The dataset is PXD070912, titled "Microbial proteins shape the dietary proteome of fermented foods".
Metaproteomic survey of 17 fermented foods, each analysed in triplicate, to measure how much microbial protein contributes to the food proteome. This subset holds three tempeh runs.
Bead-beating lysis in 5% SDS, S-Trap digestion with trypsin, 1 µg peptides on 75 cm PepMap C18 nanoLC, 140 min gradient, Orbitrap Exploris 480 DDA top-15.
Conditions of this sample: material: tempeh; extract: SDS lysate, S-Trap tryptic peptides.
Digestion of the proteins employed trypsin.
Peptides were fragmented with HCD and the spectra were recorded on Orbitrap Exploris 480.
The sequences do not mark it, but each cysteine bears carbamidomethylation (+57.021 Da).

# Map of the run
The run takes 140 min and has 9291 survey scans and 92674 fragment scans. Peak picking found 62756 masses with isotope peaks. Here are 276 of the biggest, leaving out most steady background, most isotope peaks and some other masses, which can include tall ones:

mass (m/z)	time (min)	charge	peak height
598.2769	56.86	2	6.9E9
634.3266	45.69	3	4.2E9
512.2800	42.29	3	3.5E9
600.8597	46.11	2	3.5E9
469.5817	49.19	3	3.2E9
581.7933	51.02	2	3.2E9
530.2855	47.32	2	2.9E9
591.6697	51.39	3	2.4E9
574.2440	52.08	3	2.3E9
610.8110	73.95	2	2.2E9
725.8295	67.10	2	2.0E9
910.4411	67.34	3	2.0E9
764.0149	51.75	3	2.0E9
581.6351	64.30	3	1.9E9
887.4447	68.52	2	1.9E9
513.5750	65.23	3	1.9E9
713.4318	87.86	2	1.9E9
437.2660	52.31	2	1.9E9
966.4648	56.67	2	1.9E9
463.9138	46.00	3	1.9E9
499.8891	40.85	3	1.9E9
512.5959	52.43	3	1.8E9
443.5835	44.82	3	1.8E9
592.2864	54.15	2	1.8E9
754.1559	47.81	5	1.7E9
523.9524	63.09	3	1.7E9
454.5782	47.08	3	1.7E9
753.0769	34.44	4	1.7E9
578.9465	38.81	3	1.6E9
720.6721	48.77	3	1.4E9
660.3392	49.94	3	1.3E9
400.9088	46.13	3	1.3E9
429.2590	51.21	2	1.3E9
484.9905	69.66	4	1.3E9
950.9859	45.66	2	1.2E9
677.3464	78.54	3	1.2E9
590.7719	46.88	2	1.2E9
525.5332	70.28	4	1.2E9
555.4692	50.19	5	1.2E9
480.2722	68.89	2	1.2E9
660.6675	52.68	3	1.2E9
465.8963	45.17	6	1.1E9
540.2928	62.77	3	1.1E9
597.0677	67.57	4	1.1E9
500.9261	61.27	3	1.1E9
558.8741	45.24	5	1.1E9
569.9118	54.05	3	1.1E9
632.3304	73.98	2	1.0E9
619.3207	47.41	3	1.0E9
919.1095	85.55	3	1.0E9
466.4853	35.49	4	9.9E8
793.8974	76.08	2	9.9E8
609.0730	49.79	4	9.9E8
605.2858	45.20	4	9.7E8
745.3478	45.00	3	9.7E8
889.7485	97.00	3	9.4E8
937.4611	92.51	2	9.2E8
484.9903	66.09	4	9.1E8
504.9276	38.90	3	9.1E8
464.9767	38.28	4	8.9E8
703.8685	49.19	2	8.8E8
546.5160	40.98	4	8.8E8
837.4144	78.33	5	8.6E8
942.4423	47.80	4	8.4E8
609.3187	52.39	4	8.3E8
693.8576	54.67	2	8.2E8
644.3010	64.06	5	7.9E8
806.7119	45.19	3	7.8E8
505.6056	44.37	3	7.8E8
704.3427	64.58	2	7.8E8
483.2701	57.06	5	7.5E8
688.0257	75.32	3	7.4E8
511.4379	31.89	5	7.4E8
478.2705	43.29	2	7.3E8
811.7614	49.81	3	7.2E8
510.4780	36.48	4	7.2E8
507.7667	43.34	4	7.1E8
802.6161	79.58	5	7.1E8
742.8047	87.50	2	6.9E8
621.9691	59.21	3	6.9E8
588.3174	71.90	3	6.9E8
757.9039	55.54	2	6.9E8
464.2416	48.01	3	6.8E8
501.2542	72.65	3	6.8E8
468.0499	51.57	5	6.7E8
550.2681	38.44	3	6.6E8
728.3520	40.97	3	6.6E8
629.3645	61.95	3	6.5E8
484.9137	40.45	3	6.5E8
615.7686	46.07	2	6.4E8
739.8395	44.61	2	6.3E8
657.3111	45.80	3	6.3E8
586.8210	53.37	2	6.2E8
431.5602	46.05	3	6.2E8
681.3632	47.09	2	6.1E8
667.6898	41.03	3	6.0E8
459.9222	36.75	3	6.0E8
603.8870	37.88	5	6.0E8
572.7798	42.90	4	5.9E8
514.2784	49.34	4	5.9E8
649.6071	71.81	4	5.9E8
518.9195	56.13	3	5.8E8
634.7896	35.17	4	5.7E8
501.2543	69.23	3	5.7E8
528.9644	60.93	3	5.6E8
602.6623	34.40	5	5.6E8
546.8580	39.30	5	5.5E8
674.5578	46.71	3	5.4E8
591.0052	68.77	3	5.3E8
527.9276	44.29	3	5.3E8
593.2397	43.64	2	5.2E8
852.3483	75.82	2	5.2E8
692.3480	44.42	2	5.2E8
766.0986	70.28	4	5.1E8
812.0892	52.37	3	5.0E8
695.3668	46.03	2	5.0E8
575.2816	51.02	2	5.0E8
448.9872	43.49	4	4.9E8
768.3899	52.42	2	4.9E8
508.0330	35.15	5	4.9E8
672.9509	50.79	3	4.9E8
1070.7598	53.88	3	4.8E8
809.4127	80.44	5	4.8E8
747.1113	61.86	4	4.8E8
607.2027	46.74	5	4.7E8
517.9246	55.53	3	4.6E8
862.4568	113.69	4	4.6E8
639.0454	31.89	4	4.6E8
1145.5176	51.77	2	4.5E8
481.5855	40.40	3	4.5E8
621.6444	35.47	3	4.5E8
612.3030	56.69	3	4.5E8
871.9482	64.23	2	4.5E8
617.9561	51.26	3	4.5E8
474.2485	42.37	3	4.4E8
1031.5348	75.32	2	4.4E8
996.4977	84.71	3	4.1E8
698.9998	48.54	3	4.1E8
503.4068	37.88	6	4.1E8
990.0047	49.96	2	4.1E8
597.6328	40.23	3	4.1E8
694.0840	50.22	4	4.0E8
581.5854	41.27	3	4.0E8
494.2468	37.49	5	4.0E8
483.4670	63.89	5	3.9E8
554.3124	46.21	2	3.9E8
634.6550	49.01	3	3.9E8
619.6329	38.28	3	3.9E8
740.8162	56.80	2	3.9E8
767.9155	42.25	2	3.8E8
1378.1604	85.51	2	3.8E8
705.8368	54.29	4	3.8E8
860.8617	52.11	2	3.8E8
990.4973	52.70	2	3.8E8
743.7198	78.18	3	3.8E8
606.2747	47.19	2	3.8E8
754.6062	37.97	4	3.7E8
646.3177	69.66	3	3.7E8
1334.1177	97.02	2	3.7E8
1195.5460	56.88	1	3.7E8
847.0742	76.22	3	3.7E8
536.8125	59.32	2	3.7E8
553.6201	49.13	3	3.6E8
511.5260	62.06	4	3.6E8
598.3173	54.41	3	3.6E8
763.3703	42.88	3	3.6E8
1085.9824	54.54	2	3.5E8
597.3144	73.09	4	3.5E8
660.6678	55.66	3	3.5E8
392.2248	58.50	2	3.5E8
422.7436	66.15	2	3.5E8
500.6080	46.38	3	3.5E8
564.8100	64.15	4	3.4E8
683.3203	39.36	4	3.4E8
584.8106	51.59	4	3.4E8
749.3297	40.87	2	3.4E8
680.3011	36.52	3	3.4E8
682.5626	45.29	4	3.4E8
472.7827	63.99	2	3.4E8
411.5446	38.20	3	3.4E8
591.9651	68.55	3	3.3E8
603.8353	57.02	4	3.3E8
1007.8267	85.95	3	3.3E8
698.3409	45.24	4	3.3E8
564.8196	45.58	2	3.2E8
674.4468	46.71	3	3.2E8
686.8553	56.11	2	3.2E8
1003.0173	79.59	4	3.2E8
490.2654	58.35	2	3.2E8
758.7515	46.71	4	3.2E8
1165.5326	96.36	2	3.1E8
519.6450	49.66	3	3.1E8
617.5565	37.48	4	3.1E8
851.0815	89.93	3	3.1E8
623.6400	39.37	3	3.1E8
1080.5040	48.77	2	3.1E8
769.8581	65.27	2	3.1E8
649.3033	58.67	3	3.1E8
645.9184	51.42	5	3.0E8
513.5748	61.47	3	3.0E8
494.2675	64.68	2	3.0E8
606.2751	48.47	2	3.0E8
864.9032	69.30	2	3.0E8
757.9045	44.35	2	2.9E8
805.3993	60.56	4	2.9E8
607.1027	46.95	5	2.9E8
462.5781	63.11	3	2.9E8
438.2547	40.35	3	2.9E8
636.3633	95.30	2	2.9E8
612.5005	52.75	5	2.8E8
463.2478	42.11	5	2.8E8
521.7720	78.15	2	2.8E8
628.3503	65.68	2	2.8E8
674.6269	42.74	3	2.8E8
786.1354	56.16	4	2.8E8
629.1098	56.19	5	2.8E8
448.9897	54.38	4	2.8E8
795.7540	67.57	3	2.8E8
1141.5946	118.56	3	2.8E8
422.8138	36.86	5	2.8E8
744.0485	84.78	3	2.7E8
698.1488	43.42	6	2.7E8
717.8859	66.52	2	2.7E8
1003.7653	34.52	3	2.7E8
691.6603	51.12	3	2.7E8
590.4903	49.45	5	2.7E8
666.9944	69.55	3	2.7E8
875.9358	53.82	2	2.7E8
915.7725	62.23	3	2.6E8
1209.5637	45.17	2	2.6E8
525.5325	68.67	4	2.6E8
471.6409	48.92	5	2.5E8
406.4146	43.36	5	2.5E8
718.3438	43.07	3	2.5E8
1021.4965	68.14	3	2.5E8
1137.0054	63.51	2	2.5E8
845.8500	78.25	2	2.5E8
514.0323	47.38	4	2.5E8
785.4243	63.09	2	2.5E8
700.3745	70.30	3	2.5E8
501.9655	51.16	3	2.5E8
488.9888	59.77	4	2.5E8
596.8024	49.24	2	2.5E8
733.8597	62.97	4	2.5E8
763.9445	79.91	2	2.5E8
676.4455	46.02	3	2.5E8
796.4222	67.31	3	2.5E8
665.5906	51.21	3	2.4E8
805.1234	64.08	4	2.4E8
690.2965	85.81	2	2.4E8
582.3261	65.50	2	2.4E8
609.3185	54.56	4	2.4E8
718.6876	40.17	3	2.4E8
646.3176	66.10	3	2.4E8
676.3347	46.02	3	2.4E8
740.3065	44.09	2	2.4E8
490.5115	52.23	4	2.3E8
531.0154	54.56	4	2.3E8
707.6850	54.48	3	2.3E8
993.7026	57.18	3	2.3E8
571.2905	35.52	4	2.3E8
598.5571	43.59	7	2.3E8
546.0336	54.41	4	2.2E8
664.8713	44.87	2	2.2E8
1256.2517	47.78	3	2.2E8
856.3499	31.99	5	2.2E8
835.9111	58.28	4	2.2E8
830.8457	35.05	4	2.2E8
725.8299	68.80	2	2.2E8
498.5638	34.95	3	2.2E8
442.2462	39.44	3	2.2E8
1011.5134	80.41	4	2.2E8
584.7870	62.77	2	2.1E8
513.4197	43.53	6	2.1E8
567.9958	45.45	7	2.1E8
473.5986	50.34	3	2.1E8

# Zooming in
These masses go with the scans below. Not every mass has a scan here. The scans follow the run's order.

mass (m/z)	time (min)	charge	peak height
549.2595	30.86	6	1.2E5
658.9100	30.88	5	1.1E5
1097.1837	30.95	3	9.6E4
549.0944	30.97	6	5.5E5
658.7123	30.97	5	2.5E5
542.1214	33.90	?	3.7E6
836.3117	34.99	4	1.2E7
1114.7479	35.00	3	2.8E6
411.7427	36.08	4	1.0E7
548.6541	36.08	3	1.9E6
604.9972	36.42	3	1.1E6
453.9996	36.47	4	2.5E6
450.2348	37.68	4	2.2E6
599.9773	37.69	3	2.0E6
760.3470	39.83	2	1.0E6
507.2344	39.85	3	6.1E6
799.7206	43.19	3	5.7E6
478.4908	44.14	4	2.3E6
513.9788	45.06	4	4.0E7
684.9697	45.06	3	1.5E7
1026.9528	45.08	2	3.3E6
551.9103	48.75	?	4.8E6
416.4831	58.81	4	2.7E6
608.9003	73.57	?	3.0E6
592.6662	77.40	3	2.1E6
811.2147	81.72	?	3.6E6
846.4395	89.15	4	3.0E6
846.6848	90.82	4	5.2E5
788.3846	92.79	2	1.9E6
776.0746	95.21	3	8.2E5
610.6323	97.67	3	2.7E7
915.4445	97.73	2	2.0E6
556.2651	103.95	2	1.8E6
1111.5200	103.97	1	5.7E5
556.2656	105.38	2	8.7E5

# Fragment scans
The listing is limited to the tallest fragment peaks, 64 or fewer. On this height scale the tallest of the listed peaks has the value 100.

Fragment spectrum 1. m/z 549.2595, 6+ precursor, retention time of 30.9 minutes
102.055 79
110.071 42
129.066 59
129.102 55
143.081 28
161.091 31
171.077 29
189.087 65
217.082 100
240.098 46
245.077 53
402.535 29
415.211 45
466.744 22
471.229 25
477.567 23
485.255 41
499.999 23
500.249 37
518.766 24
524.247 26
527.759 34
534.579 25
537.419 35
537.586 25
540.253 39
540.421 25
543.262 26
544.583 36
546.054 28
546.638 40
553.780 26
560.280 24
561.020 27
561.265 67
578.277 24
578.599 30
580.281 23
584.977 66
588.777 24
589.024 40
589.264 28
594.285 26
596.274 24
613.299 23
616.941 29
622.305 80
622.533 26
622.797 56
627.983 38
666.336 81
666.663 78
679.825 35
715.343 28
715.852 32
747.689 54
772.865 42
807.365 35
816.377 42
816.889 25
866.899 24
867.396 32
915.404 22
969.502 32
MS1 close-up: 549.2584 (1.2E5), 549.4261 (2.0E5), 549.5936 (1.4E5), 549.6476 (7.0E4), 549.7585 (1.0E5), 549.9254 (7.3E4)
Likeliest peptide: ENKHTTIAASTSTTDTSDAN(+0.98)HHPTTEHEKK, 85%; something else, 15%
Matched peaks: 969.502 [y8], 485.255 [y8++], 553.780 [y9++], 622.305 [y10++], 415.211 [y10+++], 679.825 [y11++], 715.343 [y12++], 772.865 [y13++], 816.377 [y14++], 544.583 [y14+++], 866.899 [y15++], 578.277 [y15+++], 129.102 [y1-H2O], 613.299 [y10-H2O++], 807.365 [y14-H2O++], 915.404 [y16-H2O++], 518.766 [b10-NH3++], 102.055 [a1], 524.247 [internal EHEK], 110.071 [imm H], 867.396 [y15++ iso1]

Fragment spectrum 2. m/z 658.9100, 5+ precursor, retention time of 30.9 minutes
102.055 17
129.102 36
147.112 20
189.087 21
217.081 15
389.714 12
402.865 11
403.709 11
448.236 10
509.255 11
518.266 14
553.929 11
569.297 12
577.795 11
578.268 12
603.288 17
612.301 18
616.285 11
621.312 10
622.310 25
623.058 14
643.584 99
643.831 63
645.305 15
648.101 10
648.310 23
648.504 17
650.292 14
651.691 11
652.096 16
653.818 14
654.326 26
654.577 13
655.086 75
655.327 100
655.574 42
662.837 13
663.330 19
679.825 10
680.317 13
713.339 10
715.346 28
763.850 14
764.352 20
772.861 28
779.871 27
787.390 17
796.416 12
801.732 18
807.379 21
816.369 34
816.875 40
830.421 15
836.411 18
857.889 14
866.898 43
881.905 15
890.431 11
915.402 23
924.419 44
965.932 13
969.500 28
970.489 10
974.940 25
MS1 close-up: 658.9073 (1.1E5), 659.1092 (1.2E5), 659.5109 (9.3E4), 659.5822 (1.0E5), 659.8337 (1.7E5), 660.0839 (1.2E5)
Same neutral mass as scan 1, at another charge and at about the same time. The peaks in common include that scan's y8, y10++, y11++, y12++, y13++, y14++, y15++ and y15+++.
Likeliest peptide: ENKHTTIAASTSTTDTSDAN(+0.98)HHPTTEHEKK, 85%; something else, 15%
Matched peaks: 147.112 [y1], 969.500 [y8], 622.310 [y10++], 679.825 [y11++], 715.346 [y12++], 772.861 [y13++], 816.369 [y14++], 866.898 [y15++], 578.268 [y15+++], 924.419 [y16++], 974.940 [y17++], 650.292 [y17+++], 509.255 [b4], 448.236 [b8++], 577.795 [b11++], 621.312 [b12++], 779.871 [b15++], 553.929 [b16+++], 129.102 [y1-H2O], 763.850 [y13-H2O++], 764.352 [y13-NH3++], 807.379 [y14-H2O++], 857.889 [y15-H2O++], 915.402 [y16-H2O++], 965.932 [y17-H2O++], 403.709 [b7-H2O++], 518.266 [b10-H2O++], 612.301 [b12-H2O++], 662.837 [b13-H2O++], 663.330 [b13-NH3++], 102.055 [a1], 189.087 [internal ST], 217.081 [internal TD], 816.875 [y14++ iso1]

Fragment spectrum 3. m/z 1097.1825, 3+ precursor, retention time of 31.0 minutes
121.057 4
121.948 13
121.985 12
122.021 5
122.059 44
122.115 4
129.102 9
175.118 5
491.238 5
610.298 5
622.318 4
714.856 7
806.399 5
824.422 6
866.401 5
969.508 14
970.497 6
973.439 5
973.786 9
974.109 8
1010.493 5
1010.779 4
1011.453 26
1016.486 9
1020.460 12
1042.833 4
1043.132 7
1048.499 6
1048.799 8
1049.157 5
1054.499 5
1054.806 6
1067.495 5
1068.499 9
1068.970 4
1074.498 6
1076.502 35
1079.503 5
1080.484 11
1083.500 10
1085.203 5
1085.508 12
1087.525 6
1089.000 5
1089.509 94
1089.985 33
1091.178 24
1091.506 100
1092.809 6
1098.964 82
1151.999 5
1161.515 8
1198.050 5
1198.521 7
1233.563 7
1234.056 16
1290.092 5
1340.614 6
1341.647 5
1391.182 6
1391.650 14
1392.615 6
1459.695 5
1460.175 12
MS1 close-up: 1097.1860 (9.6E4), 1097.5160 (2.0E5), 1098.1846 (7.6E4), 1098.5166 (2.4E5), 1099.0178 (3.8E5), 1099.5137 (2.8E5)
Compared with scan 1, this peptide measures about 0.99 Da lighter. Shared peaks include scan 1's y8 and y10++. Moved by the same mass, divided by the ion's charge: scan 1's y12++ to 714.856, y15++ to 866.401.
Likeliest peptide: ENKHTTIAASTSTTDTSDANHHPTTEHEKK, 90%
Matched peaks: 969.508 [y8], 622.318 [y10++], 714.856 [y12++], 866.401 [y15++], 1068.499 [y19++], 1198.050 [y22++], 1233.563 [y23++], 1290.092 [y24++], 1340.614 [y25++], 1459.695 [y27++], 610.298 [b5], 824.422 [b7], 129.102 [y1-H2O], 491.238 [b4-H2O], 1083.500 [b21-H2O++], 1151.999 [b22-H2O++], 1091.178 [precursor-H2O+++], 1091.506 [precursor-NH3+++], 1234.056 [y23++ iso1]

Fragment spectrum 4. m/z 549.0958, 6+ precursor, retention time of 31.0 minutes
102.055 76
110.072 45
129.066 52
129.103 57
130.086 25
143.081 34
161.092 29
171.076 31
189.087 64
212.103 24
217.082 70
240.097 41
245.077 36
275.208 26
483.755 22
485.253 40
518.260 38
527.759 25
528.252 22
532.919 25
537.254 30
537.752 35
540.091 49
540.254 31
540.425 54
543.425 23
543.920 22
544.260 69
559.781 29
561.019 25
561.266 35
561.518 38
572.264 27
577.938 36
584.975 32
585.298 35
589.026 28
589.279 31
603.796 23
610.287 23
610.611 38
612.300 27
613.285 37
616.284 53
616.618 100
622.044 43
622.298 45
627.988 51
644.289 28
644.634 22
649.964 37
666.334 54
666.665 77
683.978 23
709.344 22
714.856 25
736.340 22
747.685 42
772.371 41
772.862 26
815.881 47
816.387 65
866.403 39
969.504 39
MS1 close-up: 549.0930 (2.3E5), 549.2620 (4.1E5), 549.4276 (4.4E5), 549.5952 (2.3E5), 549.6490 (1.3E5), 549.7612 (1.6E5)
Same neutral mass as scan 3, at another charge and at about the same time. The peaks in common include scan 3's b5, y8, y12++ and y15++.
Likeliest peptide: ENKHTTIAASTSTTDTSDANHHPTTEHEKK, 90%
Matched peaks: 275.208 [y2], 969.504 [y8], 485.253 [y8++], 714.856 [y12++], 772.371 [y13++], 815.881 [y14++], 544.260 [y14+++], 866.403 [y15++], 577.938 [y15+++], 616.284 [y16+++], 649.964 [y17+++], 610.287 [b5], 483.755 [b9++], 129.103 [y1-H2O], 130.086 [y1-NH3], 518.260 [b10-H2O++], 612.300 [b12-H2O++], 102.055 [a1], 110.072 [imm H], 616.618 [y16+++ iso1], 816.387 [y14++ iso1]

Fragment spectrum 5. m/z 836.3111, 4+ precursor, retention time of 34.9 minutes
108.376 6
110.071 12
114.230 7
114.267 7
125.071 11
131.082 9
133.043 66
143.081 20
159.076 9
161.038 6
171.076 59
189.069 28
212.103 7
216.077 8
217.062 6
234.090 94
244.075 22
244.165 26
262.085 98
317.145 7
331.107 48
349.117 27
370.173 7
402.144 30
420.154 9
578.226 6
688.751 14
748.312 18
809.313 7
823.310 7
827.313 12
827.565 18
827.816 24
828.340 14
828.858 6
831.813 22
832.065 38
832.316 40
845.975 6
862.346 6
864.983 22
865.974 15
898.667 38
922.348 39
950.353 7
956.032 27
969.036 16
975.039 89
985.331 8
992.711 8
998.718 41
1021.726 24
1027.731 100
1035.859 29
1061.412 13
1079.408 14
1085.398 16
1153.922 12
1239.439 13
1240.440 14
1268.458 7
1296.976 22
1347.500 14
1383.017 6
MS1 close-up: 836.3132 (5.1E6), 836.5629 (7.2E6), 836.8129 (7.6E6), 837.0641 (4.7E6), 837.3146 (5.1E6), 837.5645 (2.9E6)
Likeliest peptide: CTSAGTATGGGDHVTCSCGEHCGCNPCSCPK, 99%
Matched peaks: 244.165 [y2], 748.312 [y6], 862.346 [y7], 1079.408 [y9], 1239.439 [y10], 688.751 [y11++], 985.331 [y16++], 1035.859 [y17++], 1085.398 [y18++], 1153.922 [y19++], 1268.458 [y22++], 845.975 [y22+++], 1296.976 [y23++], 864.983 [y23+++], 1347.500 [y24++], 898.667 [y24+++], 1383.017 [y25++], 922.348 [y25+++], 956.032 [y26+++], 975.039 [y27+++], 998.718 [y28+++], 1027.731 [y29+++], 1061.412 [y30+++], 262.085 [b2], 349.117 [b3], 420.154 [b4], 578.226 [b6], 244.075 [b2-H2O], 331.107 [b3-H2O], 402.144 [b4-H2O], 133.043 [a1], 234.090 [a2], 831.813 [precursor-H2O++++], 832.065 [precursor-NH3++++], 131.082 [internal SA-CO], 159.076 [internal SA], 212.103 [internal NP], 317.145 [internal TSAG], 110.071 [imm H], 832.316 [precursor-NH3++++ iso1], 1240.440 [y10 iso1]

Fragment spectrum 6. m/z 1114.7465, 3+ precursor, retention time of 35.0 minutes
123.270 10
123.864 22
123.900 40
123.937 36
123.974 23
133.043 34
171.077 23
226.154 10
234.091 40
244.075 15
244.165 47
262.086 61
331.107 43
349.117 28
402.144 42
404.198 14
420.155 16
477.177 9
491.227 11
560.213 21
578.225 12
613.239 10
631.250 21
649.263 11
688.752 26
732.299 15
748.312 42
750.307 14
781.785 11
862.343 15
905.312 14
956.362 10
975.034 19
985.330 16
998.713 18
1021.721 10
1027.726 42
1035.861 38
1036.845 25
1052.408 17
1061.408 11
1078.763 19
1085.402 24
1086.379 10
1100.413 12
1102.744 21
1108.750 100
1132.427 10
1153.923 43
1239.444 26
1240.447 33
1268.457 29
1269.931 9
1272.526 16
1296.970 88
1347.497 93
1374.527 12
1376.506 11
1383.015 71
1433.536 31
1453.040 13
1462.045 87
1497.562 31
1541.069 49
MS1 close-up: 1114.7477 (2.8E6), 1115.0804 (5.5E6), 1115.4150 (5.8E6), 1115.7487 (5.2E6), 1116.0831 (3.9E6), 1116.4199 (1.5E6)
Same neutral mass as scan 5, in a different charge state and at about the same time. Recurring here: scan 5's y18++, y19++, y22++, y23++, y24++, y25++, y28+++ and y29+++.
Likeliest peptide: CTSAGTATGGGDHVTCSCGEHCGCNPCSCPK, 99%
Matched peaks: 244.165 [y2], 404.198 [y3], 491.227 [y4], 748.312 [y6], 862.343 [y7], 1239.444 [y10], 1376.506 [y11], 688.752 [y11++], 781.785 [y13++], 905.312 [y15++], 985.330 [y16++], 1035.861 [y17++], 1085.402 [y18++], 1153.923 [y19++], 1268.457 [y22++], 1296.970 [y23++], 1347.497 [y24++], 1383.015 [y25++], 1433.536 [y26++], 1462.045 [y27++], 1497.562 [y28++], 998.713 [y28+++], 1541.069 [y29++], 1027.726 [y29+++], 262.086 [b2], 349.117 [b3], 420.155 [b4], 477.177 [b5], 578.225 [b6], 649.263 [b7], 750.307 [b8], 1272.526 [b14], 1052.408 [b21++], 1132.427 [b22++], 226.154 [y2-H2O], 1061.408 [y9-H2O], 1453.040 [y27-H2O++], 244.075 [b2-H2O], 331.107 [b3-H2O], 402.144 [b4-H2O], 560.213 [b6-H2O], 631.250 [b7-H2O], 732.299 [b8-H2O], 133.043 [a1], 234.091 [a2], 1108.750 [precursor-H2O+++], 1240.447 [y10 iso1]

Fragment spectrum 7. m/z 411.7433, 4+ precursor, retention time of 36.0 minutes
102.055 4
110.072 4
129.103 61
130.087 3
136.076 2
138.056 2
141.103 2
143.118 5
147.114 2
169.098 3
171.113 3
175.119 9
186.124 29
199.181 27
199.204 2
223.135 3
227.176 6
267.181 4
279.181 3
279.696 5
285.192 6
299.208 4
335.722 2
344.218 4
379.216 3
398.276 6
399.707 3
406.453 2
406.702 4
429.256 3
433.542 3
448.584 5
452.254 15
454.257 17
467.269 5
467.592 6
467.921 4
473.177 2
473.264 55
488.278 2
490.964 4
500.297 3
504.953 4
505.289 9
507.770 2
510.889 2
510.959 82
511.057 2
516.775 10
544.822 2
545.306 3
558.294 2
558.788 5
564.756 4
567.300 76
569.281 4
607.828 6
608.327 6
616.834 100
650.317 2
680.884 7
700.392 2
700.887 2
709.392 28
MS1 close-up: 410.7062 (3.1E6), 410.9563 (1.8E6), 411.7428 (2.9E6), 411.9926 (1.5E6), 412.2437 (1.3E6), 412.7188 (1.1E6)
Likeliest peptide: ILGKVTESEEVKRR, 99%
Matched peaks: 175.119 [y1], 279.696 [y4++], 344.218 [y5++], 452.254 [y7++], 516.775 [y8++], 567.300 [y9++], 616.834 [y10++], 680.884 [y11++], 454.257 [y11+++], 709.392 [y12++], 473.264 [y12+++], 510.959 [y13+++], 227.176 [b2], 507.770 [y8-H2O++], 558.294 [y9-H2O++], 558.788 [y9-NH3++], 607.828 [y10-H2O++], 608.327 [y10-NH3++], 700.392 [y12-H2O++], 199.181 [a2], 143.118 [internal LG-CO], 171.113 [internal LG], 186.124 [internal GK], 285.192 [internal GKV], 299.208 [internal LGK], 398.276 [internal LGKV], 102.055 [imm E], 700.887 [y12-H2O++ iso1]

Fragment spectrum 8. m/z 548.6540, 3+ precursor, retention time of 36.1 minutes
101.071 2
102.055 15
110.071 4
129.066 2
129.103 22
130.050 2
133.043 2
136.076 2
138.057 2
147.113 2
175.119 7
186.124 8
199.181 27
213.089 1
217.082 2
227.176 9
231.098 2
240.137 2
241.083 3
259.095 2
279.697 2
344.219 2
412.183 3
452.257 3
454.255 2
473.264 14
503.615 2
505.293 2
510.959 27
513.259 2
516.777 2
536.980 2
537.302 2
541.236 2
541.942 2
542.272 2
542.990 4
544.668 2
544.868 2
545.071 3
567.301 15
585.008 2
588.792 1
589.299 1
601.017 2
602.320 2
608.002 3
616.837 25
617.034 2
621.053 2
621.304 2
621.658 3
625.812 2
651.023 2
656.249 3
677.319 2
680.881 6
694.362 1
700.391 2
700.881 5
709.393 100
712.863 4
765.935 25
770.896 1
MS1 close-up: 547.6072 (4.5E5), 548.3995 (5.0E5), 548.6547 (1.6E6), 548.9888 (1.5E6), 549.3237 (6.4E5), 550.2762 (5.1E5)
Same neutral mass as scan 7, in a different charge state and at about the same time. Recurring here: that scan's y8++, y9++, y10++, y11++, y11+++, y12++, y12+++ and y13+++.
Likeliest peptide: ILGKVTESEEVKRR, 99%
Matched peaks: 175.119 [y1], 279.697 [y4++], 344.219 [y5++], 452.257 [y7++], 516.777 [y8++], 567.301 [y9++], 616.837 [y10++], 680.881 [y11++], 454.255 [y11+++], 709.393 [y12++], 473.264 [y12+++], 765.935 [y13++], 510.959 [y13+++], 227.176 [b2], 700.391 [y12-H2O++], 700.881 [y12-NH3++], 199.181 [a2], 186.124 [internal GK], 213.089 [internal TE-H2O], 217.082 [internal ES], 231.098 [internal TE], 241.083 [internal EE-H2O], 259.095 [internal EE], 102.055 [imm E]

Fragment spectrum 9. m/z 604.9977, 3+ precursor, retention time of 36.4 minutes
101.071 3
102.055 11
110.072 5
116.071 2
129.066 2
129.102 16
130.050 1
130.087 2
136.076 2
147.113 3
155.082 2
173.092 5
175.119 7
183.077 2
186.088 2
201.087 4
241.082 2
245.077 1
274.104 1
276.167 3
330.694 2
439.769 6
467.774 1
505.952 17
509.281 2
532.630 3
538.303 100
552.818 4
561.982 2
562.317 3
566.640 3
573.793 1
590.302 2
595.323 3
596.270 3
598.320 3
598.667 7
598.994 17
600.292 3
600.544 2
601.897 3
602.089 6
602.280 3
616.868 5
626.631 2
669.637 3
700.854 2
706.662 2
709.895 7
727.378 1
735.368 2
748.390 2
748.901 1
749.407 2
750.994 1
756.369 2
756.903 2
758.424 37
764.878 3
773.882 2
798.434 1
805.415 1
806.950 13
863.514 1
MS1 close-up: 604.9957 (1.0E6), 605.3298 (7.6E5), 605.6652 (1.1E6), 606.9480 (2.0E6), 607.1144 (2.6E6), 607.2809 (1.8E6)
Likeliest peptide: EAPPGEKPEPVRTHLR, 90%
Matched peaks: 175.119 [y1], 439.769 [y7++], 552.818 [y9++], 616.868 [y10++], 709.895 [y12++], 758.424 [y13++], 505.952 [y13+++], 806.950 [y14++], 538.303 [y14+++], 561.982 [y15+++], 201.087 [b2], 509.281 [y4-NH3], 798.434 [y14-NH3++], 183.077 [b2-H2O], 102.055 [a1], 173.092 [a2], 598.994 [precursor-H2O+++], 110.072 [imm H], 562.317 [y15+++ iso1]

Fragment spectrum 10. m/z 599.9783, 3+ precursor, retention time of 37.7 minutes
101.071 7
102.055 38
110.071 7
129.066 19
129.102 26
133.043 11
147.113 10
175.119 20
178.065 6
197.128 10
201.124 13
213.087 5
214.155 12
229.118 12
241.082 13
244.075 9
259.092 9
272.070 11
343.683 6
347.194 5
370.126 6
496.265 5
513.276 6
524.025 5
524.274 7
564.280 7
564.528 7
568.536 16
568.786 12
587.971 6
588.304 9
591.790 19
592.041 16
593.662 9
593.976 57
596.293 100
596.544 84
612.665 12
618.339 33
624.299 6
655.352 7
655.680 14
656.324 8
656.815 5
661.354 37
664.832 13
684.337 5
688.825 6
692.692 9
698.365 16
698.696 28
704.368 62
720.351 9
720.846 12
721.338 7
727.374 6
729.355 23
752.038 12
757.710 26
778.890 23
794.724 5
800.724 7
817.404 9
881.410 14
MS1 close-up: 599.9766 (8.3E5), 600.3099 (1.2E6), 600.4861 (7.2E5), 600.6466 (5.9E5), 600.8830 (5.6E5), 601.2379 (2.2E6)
Likeliest peptide: QLVEETWGKHKDAEK, 90%
Matched peaks: 147.113 [y1], 347.194 [y3], 727.374 [y6], 664.832 [y11++], 729.355 [y12++], 778.890 [y13++], 129.102 [y1-H2O], 656.324 [y11-NH3++], 720.351 [y12-H2O++], 720.846 [y12-NH3++], 596.293 [b10-NH3++], 817.404 [b14-H2O++], 101.071 [a1], 214.155 [a2], 593.976 [precursor-H2O+++], 102.055 [imm E], 110.071 [imm H]

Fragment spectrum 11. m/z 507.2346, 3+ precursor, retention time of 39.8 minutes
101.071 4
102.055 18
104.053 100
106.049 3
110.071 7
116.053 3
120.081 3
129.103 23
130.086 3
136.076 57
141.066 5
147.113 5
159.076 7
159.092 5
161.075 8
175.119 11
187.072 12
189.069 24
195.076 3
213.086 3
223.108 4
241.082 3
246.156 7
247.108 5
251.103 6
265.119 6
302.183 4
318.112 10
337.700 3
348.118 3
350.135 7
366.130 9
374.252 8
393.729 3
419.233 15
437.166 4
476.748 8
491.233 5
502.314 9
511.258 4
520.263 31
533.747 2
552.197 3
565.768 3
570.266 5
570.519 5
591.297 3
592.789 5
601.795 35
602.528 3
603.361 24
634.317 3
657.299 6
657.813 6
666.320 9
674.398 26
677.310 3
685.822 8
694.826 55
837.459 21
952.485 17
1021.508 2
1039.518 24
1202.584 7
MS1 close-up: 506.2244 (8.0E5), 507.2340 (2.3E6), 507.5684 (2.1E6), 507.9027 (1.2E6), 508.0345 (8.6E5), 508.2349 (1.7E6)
Likeliest peptide: MGEYSDYATQKAR, 99%
Matched peaks: 175.119 [y1], 246.156 [y2], 374.252 [y3], 502.314 [y4], 603.361 [y5], 302.183 [y5++], 674.398 [y6], 337.700 [y6++], 837.459 [y7], 419.233 [y7++], 952.485 [y8], 476.748 [y8++], 1039.518 [y9], 520.263 [y9++], 1202.584 [y10], 601.795 [y10++], 666.320 [y11++], 694.826 [y12++], 189.069 [b2], 318.112 [b3], 1021.508 [y9-H2O], 511.258 [y9-H2O++], 592.789 [y10-H2O++], 685.822 [y12-H2O++], 161.075 [a2], 159.076 [internal GE-CO], 187.072 [internal GE], 223.108 [internal YS-CO], 251.103 [internal YS], 348.118 [internal YSD-H2O], 350.135 [internal GEY], 366.130 [internal YSD], 437.166 [internal GEYS], 101.071 [imm Q], 102.055 [imm E], 104.053 [imm M], 136.076 [imm Y]

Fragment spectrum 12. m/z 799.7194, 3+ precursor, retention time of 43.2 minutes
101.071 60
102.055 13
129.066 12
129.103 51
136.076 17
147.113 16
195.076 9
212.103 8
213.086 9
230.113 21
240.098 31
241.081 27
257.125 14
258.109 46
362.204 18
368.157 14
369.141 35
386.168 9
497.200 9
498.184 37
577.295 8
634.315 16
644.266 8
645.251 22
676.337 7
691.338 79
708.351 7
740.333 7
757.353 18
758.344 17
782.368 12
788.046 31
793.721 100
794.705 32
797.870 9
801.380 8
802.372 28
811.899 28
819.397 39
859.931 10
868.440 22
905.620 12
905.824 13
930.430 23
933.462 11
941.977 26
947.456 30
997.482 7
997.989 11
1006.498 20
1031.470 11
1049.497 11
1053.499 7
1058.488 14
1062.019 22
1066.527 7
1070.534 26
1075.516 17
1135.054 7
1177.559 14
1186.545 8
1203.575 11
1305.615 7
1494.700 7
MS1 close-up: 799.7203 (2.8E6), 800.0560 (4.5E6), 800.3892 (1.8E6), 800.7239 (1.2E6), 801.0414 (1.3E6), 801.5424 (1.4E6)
Likeliest peptide: QEQEFLKYQQQQQGGSQSQK, 99%
Matched peaks: 147.113 [y1], 362.204 [y3], 577.295 [y5], 634.315 [y6], 691.338 [y7], 819.397 [y8], 947.456 [y9], 1075.516 [y10], 1203.575 [y11], 1494.700 [y13], 811.899 [y14++], 868.440 [y15++], 941.977 [y16++], 1006.498 [y17++], 1070.534 [y18++], 1135.054 [y19++], 258.109 [b2], 386.168 [b3], 1066.527 [b8], 129.103 [y1-H2O], 801.380 [y8-H2O], 802.372 [y8-NH3], 930.430 [y9-NH3], 1058.488 [y10-NH3], 1186.545 [y11-NH3], 859.931 [y15-NH3++], 933.462 [y16-NH3++], 997.989 [y17-NH3++], 1062.019 [y18-NH3++], 240.098 [b2-H2O], 241.081 [b2-NH3], 368.157 [b3-H2O], 369.141 [b3-NH3], 497.200 [b4-H2O], 498.184 [b4-NH3], 644.266 [b5-H2O], 645.251 [b5-NH3], 757.353 [b6-H2O], 758.344 [b6-NH3], 1049.497 [b8-NH3], 1177.559 [b9-NH3], 1305.615 [b10-NH3], 101.071 [a1], 230.113 [a2], 793.721 [precursor-H2O+++], 257.125 [internal QQ], 102.055 [imm E], 136.076 [imm Y]

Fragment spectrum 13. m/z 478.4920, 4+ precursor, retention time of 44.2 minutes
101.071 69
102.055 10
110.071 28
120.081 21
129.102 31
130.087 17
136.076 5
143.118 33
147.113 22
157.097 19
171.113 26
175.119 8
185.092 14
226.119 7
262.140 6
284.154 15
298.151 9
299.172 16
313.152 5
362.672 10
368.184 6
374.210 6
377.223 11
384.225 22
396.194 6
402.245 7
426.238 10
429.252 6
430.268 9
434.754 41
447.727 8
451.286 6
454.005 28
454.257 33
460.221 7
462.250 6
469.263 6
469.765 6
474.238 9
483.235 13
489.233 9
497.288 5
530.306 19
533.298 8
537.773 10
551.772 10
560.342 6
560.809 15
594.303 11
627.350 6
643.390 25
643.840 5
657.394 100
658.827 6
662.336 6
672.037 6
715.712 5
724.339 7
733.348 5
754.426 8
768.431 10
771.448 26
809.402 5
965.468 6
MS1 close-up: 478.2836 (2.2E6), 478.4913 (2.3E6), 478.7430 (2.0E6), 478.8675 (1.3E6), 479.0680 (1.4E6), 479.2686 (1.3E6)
Likeliest peptide: ARETHELGAHFESLADK, 99%
Matched peaks: 147.113 [y1], 262.140 [y2], 533.298 [y5], 662.336 [y6], 809.402 [y7], 594.303 [y11++], 658.827 [y12++], 298.151 [b5++], 724.339 [b6], 362.672 [b6++], 447.727 [b8++], 551.772 [b10++], 368.184 [b10+++], 460.221 [b12+++], 733.348 [b13++], 489.233 [b13+++], 129.102 [y1-H2O], 130.087 [y1-NH3], 474.238 [precursor-NH3++++], 102.055 [imm E], 110.071 [imm H], 120.081 [imm F]
Looks chimeric with: SPQLQNLR, charge 2, m/z 478.27; its peaks: 175.119 [y1], 185.092 [b2], 313.152 [b3], 402.245 [y3], 426.238 [b4], 530.306 [y4], 643.390 [y5], 771.448 [y6]

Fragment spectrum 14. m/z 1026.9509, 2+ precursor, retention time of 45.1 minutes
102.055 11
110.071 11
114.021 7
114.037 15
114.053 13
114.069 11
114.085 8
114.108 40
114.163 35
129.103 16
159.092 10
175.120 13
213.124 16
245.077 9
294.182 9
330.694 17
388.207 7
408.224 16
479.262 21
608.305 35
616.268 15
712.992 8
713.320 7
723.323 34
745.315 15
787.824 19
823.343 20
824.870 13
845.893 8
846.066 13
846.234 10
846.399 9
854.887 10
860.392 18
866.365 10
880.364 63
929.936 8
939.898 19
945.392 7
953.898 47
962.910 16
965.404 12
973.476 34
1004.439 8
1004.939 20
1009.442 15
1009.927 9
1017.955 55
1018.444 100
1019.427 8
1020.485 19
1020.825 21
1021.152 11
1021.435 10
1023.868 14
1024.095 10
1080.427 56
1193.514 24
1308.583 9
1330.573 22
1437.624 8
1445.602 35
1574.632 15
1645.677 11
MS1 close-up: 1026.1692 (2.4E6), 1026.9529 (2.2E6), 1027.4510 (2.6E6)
Likeliest peptide: TNERDEGYDLHDEANFK, 99%
Matched peaks: 294.182 [y2], 408.224 [y3], 479.262 [y4], 608.305 [y5], 860.392 [y7], 973.476 [y8], 1308.583 [y11], 1437.624 [y12], 854.887 [y14++], 616.268 [b5], 745.315 [b6], 965.404 [b8], 1080.427 [b9], 1193.514 [b10], 1330.573 [b11], 1445.602 [b12], 1574.632 [b13], 787.824 [b13++], 1645.677 [b14], 823.343 [b14++], 880.364 [b15++], 953.898 [b16++], 129.103 [y1-H2O], 945.392 [b16-NH3++], 1017.955 [precursor-H2O++], 1018.444 [precursor-NH3++], 245.077 [internal DE], 102.055 [imm E], 110.071 [imm H]

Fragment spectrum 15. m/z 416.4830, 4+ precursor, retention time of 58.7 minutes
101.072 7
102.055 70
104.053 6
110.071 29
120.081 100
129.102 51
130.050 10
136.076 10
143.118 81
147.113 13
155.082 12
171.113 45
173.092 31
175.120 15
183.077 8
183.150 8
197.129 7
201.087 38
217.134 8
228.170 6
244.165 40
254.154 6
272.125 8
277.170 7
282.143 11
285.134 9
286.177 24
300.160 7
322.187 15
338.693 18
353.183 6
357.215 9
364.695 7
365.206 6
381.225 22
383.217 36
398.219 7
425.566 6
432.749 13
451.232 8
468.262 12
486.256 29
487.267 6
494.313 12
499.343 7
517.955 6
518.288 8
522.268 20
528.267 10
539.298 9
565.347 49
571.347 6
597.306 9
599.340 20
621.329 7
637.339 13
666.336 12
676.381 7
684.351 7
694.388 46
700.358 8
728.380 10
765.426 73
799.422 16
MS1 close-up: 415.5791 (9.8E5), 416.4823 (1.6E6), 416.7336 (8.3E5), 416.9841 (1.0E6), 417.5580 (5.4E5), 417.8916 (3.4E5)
Likeliest peptide: VKEEIEAVAEAIHPK, 99%
Matched peaks: 147.113 [y1], 244.165 [y2], 381.225 [y3], 494.313 [y4], 565.347 [y5], 694.388 [y6], 765.426 [y7], 383.217 [y7++], 432.749 [y8++], 228.170 [b2], 357.215 [b3], 486.256 [b4], 599.340 [b5], 728.380 [b6], 364.695 [b6++], 799.422 [b7], 129.102 [y1-H2O], 676.381 [y6-H2O], 338.693 [y6-H2O++], 571.347 [a5], 272.125 [internal AEA], 322.187 [internal AIH], 451.232 [internal EAIH], 102.055 [imm E], 110.071 [imm H]

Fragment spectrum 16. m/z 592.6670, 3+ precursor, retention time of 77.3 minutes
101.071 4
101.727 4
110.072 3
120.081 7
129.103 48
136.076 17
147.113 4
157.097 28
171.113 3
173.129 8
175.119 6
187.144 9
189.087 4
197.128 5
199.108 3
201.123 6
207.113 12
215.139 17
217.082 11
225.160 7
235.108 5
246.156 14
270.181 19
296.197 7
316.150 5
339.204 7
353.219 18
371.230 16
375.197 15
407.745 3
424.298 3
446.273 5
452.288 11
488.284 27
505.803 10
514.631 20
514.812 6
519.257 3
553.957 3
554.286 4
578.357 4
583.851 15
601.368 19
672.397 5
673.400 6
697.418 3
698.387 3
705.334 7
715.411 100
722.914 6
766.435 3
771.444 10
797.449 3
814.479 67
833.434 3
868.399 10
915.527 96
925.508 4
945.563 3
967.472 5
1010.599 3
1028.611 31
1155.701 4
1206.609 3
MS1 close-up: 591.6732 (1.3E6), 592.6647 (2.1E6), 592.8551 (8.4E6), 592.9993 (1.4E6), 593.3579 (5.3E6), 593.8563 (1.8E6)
Likeliest peptide: YAPTTSPLSIEKDLLK, 90%
Matched peaks: 147.113 [y1], 187.144 [y3++], 945.563 [y8], 1155.701 [y10], 578.357 [y10++], 672.397 [y12++], 722.914 [y13++], 771.444 [y14++], 514.631 [y14+++], 235.108 [b2], 129.103 [y1-H2O], 207.113 [a2], 136.076 [imm Y]

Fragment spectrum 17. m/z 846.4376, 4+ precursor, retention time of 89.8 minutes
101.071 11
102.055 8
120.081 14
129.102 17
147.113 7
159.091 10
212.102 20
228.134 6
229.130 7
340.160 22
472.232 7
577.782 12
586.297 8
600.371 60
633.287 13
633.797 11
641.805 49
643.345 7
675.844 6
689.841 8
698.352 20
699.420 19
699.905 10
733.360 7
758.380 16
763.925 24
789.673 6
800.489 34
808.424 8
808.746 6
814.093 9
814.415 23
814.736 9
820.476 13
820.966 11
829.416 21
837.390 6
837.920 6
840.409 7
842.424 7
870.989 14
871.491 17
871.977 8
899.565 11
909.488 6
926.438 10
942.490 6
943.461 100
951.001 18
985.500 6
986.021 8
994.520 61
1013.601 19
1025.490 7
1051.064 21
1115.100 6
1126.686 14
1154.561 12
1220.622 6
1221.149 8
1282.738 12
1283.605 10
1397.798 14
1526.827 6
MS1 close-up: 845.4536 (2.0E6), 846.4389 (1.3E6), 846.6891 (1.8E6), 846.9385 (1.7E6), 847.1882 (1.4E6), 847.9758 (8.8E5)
Likeliest peptide: FRLPEDANPNQISCTLEN(+0.98)GVLNVTVPKVEK, 95%
Matched peaks: 147.113 [y1], 600.371 [y5], 800.489 [y7], 899.565 [y8], 1013.601 [y9], 1126.686 [y10], 1397.798 [y13], 1526.827 [y14], 763.925 [y14++], 820.476 [y15++], 870.989 [y16++], 951.001 [y17++], 994.520 [y18++], 1051.064 [y19++], 1115.100 [y20++], 1220.622 [y22++], 814.093 [y22+++], 643.345 [b5], 758.380 [b6], 829.416 [b7], 943.461 [b8], 472.232 [b8++], 1154.561 [b10], 577.782 [b10++], 641.805 [b11++], 698.352 [b12++], 129.102 [y1-H2O], 942.490 [y17-NH3++], 985.500 [y18-H2O++], 986.021 [y18-NH3++], 926.438 [b8-NH3], 633.287 [b11-NH3++], 689.841 [b12-NH3++], 733.360 [b13-NH3++], 1283.605 [b23-NH3++], 212.102 [internal NP], 228.134 [internal LN], 340.160 [internal PNQ], 101.071 [imm Q], 102.055 [imm E], 120.081 [imm F], 871.491 [y16++ iso1]

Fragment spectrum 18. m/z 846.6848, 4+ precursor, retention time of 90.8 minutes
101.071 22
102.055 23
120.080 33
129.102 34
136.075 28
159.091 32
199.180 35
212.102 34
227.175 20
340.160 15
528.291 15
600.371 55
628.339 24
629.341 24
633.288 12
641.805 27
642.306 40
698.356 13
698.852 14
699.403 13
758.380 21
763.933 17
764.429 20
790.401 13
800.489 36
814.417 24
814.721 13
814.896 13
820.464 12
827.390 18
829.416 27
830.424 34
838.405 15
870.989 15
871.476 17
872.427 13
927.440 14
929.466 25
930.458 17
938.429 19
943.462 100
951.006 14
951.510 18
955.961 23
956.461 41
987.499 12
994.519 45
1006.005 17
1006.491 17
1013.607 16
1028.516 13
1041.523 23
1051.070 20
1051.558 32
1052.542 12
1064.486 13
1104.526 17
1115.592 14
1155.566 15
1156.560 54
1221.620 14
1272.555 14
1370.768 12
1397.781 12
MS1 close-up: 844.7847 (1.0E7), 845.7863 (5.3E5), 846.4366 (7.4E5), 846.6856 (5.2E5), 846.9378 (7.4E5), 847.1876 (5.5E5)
Likeliest peptide: FRLPEDANPN(+0.98)QISCTLEN(+0.98)GVLNVTVPKVEK, 45%; FRLPEDANPNQ(+0.98)ISCTLEN(+0.98)GVLNVTVPKVEK, 30%; FRLPEDANPNQISCTLEN(+0.98)GVLNVTVPKVEK isolated at M+1, 10%; something else, 15%
Matched peaks for the leading candidate: 600.371 [y5], 800.489 [y7], 1013.607 [y9], 1397.781 [y13], 699.403 [y13++], 763.933 [y14++], 820.464 [y15++], 870.989 [y16++], 951.006 [y17++], 994.519 [y18++], 1051.070 [y19++], 814.417 [y22+++], 758.380 [b6], 829.416 [b7], 943.462 [b8], 642.306 [b11++], 698.852 [b12++], 129.102 [y1-H2O], 633.288 [b11-H2O++], 101.071 [imm Q], 102.055 [imm E], 120.080 [imm F], 764.429 [y14++ iso1], 951.510 [y17++ iso1]

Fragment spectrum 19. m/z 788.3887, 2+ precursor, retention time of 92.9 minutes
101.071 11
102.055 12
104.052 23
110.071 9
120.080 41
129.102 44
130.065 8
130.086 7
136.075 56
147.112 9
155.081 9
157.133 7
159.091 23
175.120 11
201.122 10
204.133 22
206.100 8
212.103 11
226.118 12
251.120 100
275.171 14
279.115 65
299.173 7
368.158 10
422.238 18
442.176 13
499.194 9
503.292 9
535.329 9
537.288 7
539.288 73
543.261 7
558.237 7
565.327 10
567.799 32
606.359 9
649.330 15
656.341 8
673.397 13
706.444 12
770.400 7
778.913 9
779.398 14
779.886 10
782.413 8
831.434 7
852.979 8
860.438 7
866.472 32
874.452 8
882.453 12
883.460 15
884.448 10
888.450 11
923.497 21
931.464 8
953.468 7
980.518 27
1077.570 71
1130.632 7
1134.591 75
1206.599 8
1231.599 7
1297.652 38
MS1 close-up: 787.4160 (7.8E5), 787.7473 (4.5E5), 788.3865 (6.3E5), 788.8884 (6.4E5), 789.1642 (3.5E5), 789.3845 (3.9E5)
Likeliest peptide: MFYGPGGPYALFAGK, 99%
Matched peaks: 147.112 [y1], 204.133 [y2], 275.171 [y3], 422.238 [y4], 606.359 [y6], 866.472 [y8], 923.497 [y9], 980.518 [y10], 1077.570 [y11], 539.288 [y11++], 1134.591 [y12], 567.799 [y12++], 1297.652 [y13], 649.330 [y13++], 279.115 [b2], 442.176 [b3], 499.194 [b4], 129.102 [y1-H2O], 130.086 [y1-NH3], 251.120 [a2], 155.081 [internal GP], 212.103 [internal GPG], 368.158 [internal FYG], 104.052 [imm M], 120.080 [imm F], 136.075 [imm Y]

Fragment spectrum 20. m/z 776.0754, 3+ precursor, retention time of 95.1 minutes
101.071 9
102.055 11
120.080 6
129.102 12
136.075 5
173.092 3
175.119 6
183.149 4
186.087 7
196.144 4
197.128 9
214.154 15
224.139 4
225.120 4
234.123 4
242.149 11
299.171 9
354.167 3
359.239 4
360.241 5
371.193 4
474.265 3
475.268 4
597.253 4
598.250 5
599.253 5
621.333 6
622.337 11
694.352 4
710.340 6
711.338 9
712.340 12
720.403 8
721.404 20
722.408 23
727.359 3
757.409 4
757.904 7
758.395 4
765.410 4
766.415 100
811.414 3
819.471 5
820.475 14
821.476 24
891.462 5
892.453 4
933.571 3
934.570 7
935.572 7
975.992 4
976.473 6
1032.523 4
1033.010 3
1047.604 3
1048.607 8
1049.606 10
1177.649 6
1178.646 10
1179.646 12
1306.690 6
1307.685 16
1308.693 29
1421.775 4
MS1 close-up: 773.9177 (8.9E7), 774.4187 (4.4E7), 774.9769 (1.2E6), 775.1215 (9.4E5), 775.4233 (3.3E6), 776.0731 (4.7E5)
Likeliest peptide: ALNVEEAPSDVKVSGADTILGQI, 60%; something else, 40%
Matched peaks: 299.171 [b3], 727.359 [b7], 892.453 [b18++], 242.149 [y2-H2O], 891.462 [y18-H2O++], 710.340 [b7-NH3], 101.071 [imm Q], 102.055 [imm E]

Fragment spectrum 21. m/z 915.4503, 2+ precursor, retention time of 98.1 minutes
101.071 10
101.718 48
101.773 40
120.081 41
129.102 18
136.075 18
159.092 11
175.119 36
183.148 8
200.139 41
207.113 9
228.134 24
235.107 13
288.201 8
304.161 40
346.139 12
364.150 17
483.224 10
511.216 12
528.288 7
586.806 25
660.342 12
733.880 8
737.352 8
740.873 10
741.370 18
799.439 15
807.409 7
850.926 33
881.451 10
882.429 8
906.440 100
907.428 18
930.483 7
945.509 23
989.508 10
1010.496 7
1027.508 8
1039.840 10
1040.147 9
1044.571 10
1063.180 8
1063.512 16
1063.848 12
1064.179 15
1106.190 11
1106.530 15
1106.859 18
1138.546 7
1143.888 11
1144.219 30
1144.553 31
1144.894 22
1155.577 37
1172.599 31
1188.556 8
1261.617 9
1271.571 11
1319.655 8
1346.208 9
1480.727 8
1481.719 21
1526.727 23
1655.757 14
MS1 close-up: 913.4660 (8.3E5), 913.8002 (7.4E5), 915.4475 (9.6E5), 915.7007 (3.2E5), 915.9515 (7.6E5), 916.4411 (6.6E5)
Likeliest peptide: ESFFFPFELPREER, 99%
Matched peaks: 175.119 [y1], 304.161 [y2], 799.439 [y6], 1172.599 [y9], 586.806 [y9++], 1319.655 [y10], 660.342 [y10++], 733.880 [y11++], 807.409 [y12++], 850.926 [y13++], 364.150 [b3], 511.216 [b4], 1526.727 [b12], 1655.757 [b13], 1155.577 [y9-NH3], 346.139 [b3-H2O], 483.224 [a4], 906.440 [precursor-H2O++], 207.113 [internal SF-CO], 235.107 [internal SF], 120.081 [imm F]

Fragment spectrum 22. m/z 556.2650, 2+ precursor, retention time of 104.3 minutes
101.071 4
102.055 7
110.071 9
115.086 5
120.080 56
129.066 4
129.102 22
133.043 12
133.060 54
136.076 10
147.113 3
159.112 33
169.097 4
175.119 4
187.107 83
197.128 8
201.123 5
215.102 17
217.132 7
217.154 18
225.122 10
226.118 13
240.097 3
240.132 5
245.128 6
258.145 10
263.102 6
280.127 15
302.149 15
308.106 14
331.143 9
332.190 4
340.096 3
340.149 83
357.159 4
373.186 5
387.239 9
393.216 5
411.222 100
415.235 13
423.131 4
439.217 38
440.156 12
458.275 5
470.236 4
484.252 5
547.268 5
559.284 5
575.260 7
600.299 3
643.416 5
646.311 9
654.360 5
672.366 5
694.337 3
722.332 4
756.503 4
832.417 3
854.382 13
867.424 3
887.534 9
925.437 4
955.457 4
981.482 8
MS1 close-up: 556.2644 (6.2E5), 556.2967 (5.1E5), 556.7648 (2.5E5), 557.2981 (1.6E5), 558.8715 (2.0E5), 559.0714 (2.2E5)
Likeliest peptide: SVAPFGLCFN, 99%
Matched peaks: 133.060 [y1], 280.127 [y2], 440.156 [y3], 854.382 [y7], 187.107 [b2], 258.145 [b3], 559.284 [b6], 672.366 [b7], 263.102 [y2-NH3], 423.131 [y3-NH3], 169.097 [b2-H2O], 240.132 [b3-H2O], 484.252 [b5-H2O], 654.360 [b7-H2O], 159.112 [a2], 302.149 [internal PFG], 331.143 [internal GLC], 373.186 [internal APFG], 415.235 [internal VAPF], 575.260 [internal PFGLC], 722.332 [internal PFGLCF], 120.080 [imm F], 133.043 [imm C(cam)]

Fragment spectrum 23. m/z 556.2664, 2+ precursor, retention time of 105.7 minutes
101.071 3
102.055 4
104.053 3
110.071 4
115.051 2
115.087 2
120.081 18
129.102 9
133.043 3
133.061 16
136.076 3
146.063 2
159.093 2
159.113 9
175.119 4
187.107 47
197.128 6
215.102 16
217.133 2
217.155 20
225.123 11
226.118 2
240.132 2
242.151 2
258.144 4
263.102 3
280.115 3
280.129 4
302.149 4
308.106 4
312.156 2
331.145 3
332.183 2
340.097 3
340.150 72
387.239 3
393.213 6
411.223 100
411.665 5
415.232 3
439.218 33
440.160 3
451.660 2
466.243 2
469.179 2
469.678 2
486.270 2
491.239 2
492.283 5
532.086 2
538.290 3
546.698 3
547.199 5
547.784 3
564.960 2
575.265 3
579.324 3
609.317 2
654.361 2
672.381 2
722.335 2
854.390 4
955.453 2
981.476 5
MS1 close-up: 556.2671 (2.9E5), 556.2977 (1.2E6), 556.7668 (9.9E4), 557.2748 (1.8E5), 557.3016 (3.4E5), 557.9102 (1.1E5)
The same precursor as scan 22. Recurring here: scan 22's b2, b3, y1, y2, y3 and y7.
Likeliest peptide: SVAPFGLCFN, 99%
Matched peaks: 133.061 [y1], 280.129 [y2], 440.160 [y3], 854.390 [y7], 187.107 [b2], 258.144 [b3], 115.051 [y1-H2O], 263.102 [y2-NH3], 240.132 [b3-H2O], 654.361 [b7-H2O], 159.113 [a2], 302.149 [internal PFG], 331.145 [internal GLC], 415.232 [internal VAPF], 575.265 [internal PFGLC], 722.335 [internal PFGLCF], 120.081 [imm F], 133.043 [imm C(cam)]

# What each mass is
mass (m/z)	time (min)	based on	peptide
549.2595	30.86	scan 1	ENKHTTIAASTSTTDTSDAN(+0.98)HHPTTEHEKK
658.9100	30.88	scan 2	ENKHTTIAASTSTTDTSDAN(+0.98)HHPTTEHEKK
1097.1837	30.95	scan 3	ENKHTTIAASTSTTDTSDANHHPTTEHEKK
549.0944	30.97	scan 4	ENKHTTIAASTSTTDTSDANHHPTTEHEKK
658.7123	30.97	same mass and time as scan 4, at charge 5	ENKHTTIAASTSTTDTSDANHHPTTEHEKK
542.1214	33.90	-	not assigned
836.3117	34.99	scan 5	CTSAGTATGGGDHVTCSCGEHCGCNPCSCPK
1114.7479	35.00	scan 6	CTSAGTATGGGDHVTCSCGEHCGCNPCSCPK
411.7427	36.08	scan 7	ILGKVTESEEVKRR
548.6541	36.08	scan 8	ILGKVTESEEVKRR
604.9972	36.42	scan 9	EAPPGEKPEPVRTHLR
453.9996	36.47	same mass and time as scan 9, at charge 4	EAPPGEKPEPVRTHLR
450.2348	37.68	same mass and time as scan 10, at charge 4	QLVEETWGKHKDAEK
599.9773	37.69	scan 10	QLVEETWGKHKDAEK
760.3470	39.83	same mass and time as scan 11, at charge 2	MGEYSDYATQKAR
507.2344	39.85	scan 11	MGEYSDYATQKAR
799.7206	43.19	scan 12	QEQEFLKYQQQQQGGSQSQK
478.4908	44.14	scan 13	ARETHELGAHFESLADK
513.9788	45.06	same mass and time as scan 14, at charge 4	TNERDEGYDLHDEANFK
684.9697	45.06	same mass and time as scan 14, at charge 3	TNERDEGYDLHDEANFK
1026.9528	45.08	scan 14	TNERDEGYDLHDEANFK
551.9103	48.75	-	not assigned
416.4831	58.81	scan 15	VKEEIEAVAEAIHPK
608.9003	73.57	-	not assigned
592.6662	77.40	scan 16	YAPTTSPLSIEKDLLK
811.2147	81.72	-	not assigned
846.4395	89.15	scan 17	FRLPEDANPNQISCTLEN(+0.98)GVLNVTVPKVEK
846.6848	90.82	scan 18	FRLPEDANPN(+0.98)QISCTLEN(+0.98)GVLNVTVPKVEK (modification uncertain)
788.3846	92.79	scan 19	MFYGPGGPYALFAGK
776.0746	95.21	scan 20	ALNVEEAPSDVKVSGADTILGQI (uncertain)
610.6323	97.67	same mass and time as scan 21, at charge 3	ESFFFPFELPREER
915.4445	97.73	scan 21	ESFFFPFELPREER
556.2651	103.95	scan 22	SVAPFGLCFN
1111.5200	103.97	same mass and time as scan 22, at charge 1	SVAPFGLCFN
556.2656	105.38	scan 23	SVAPFGLCFN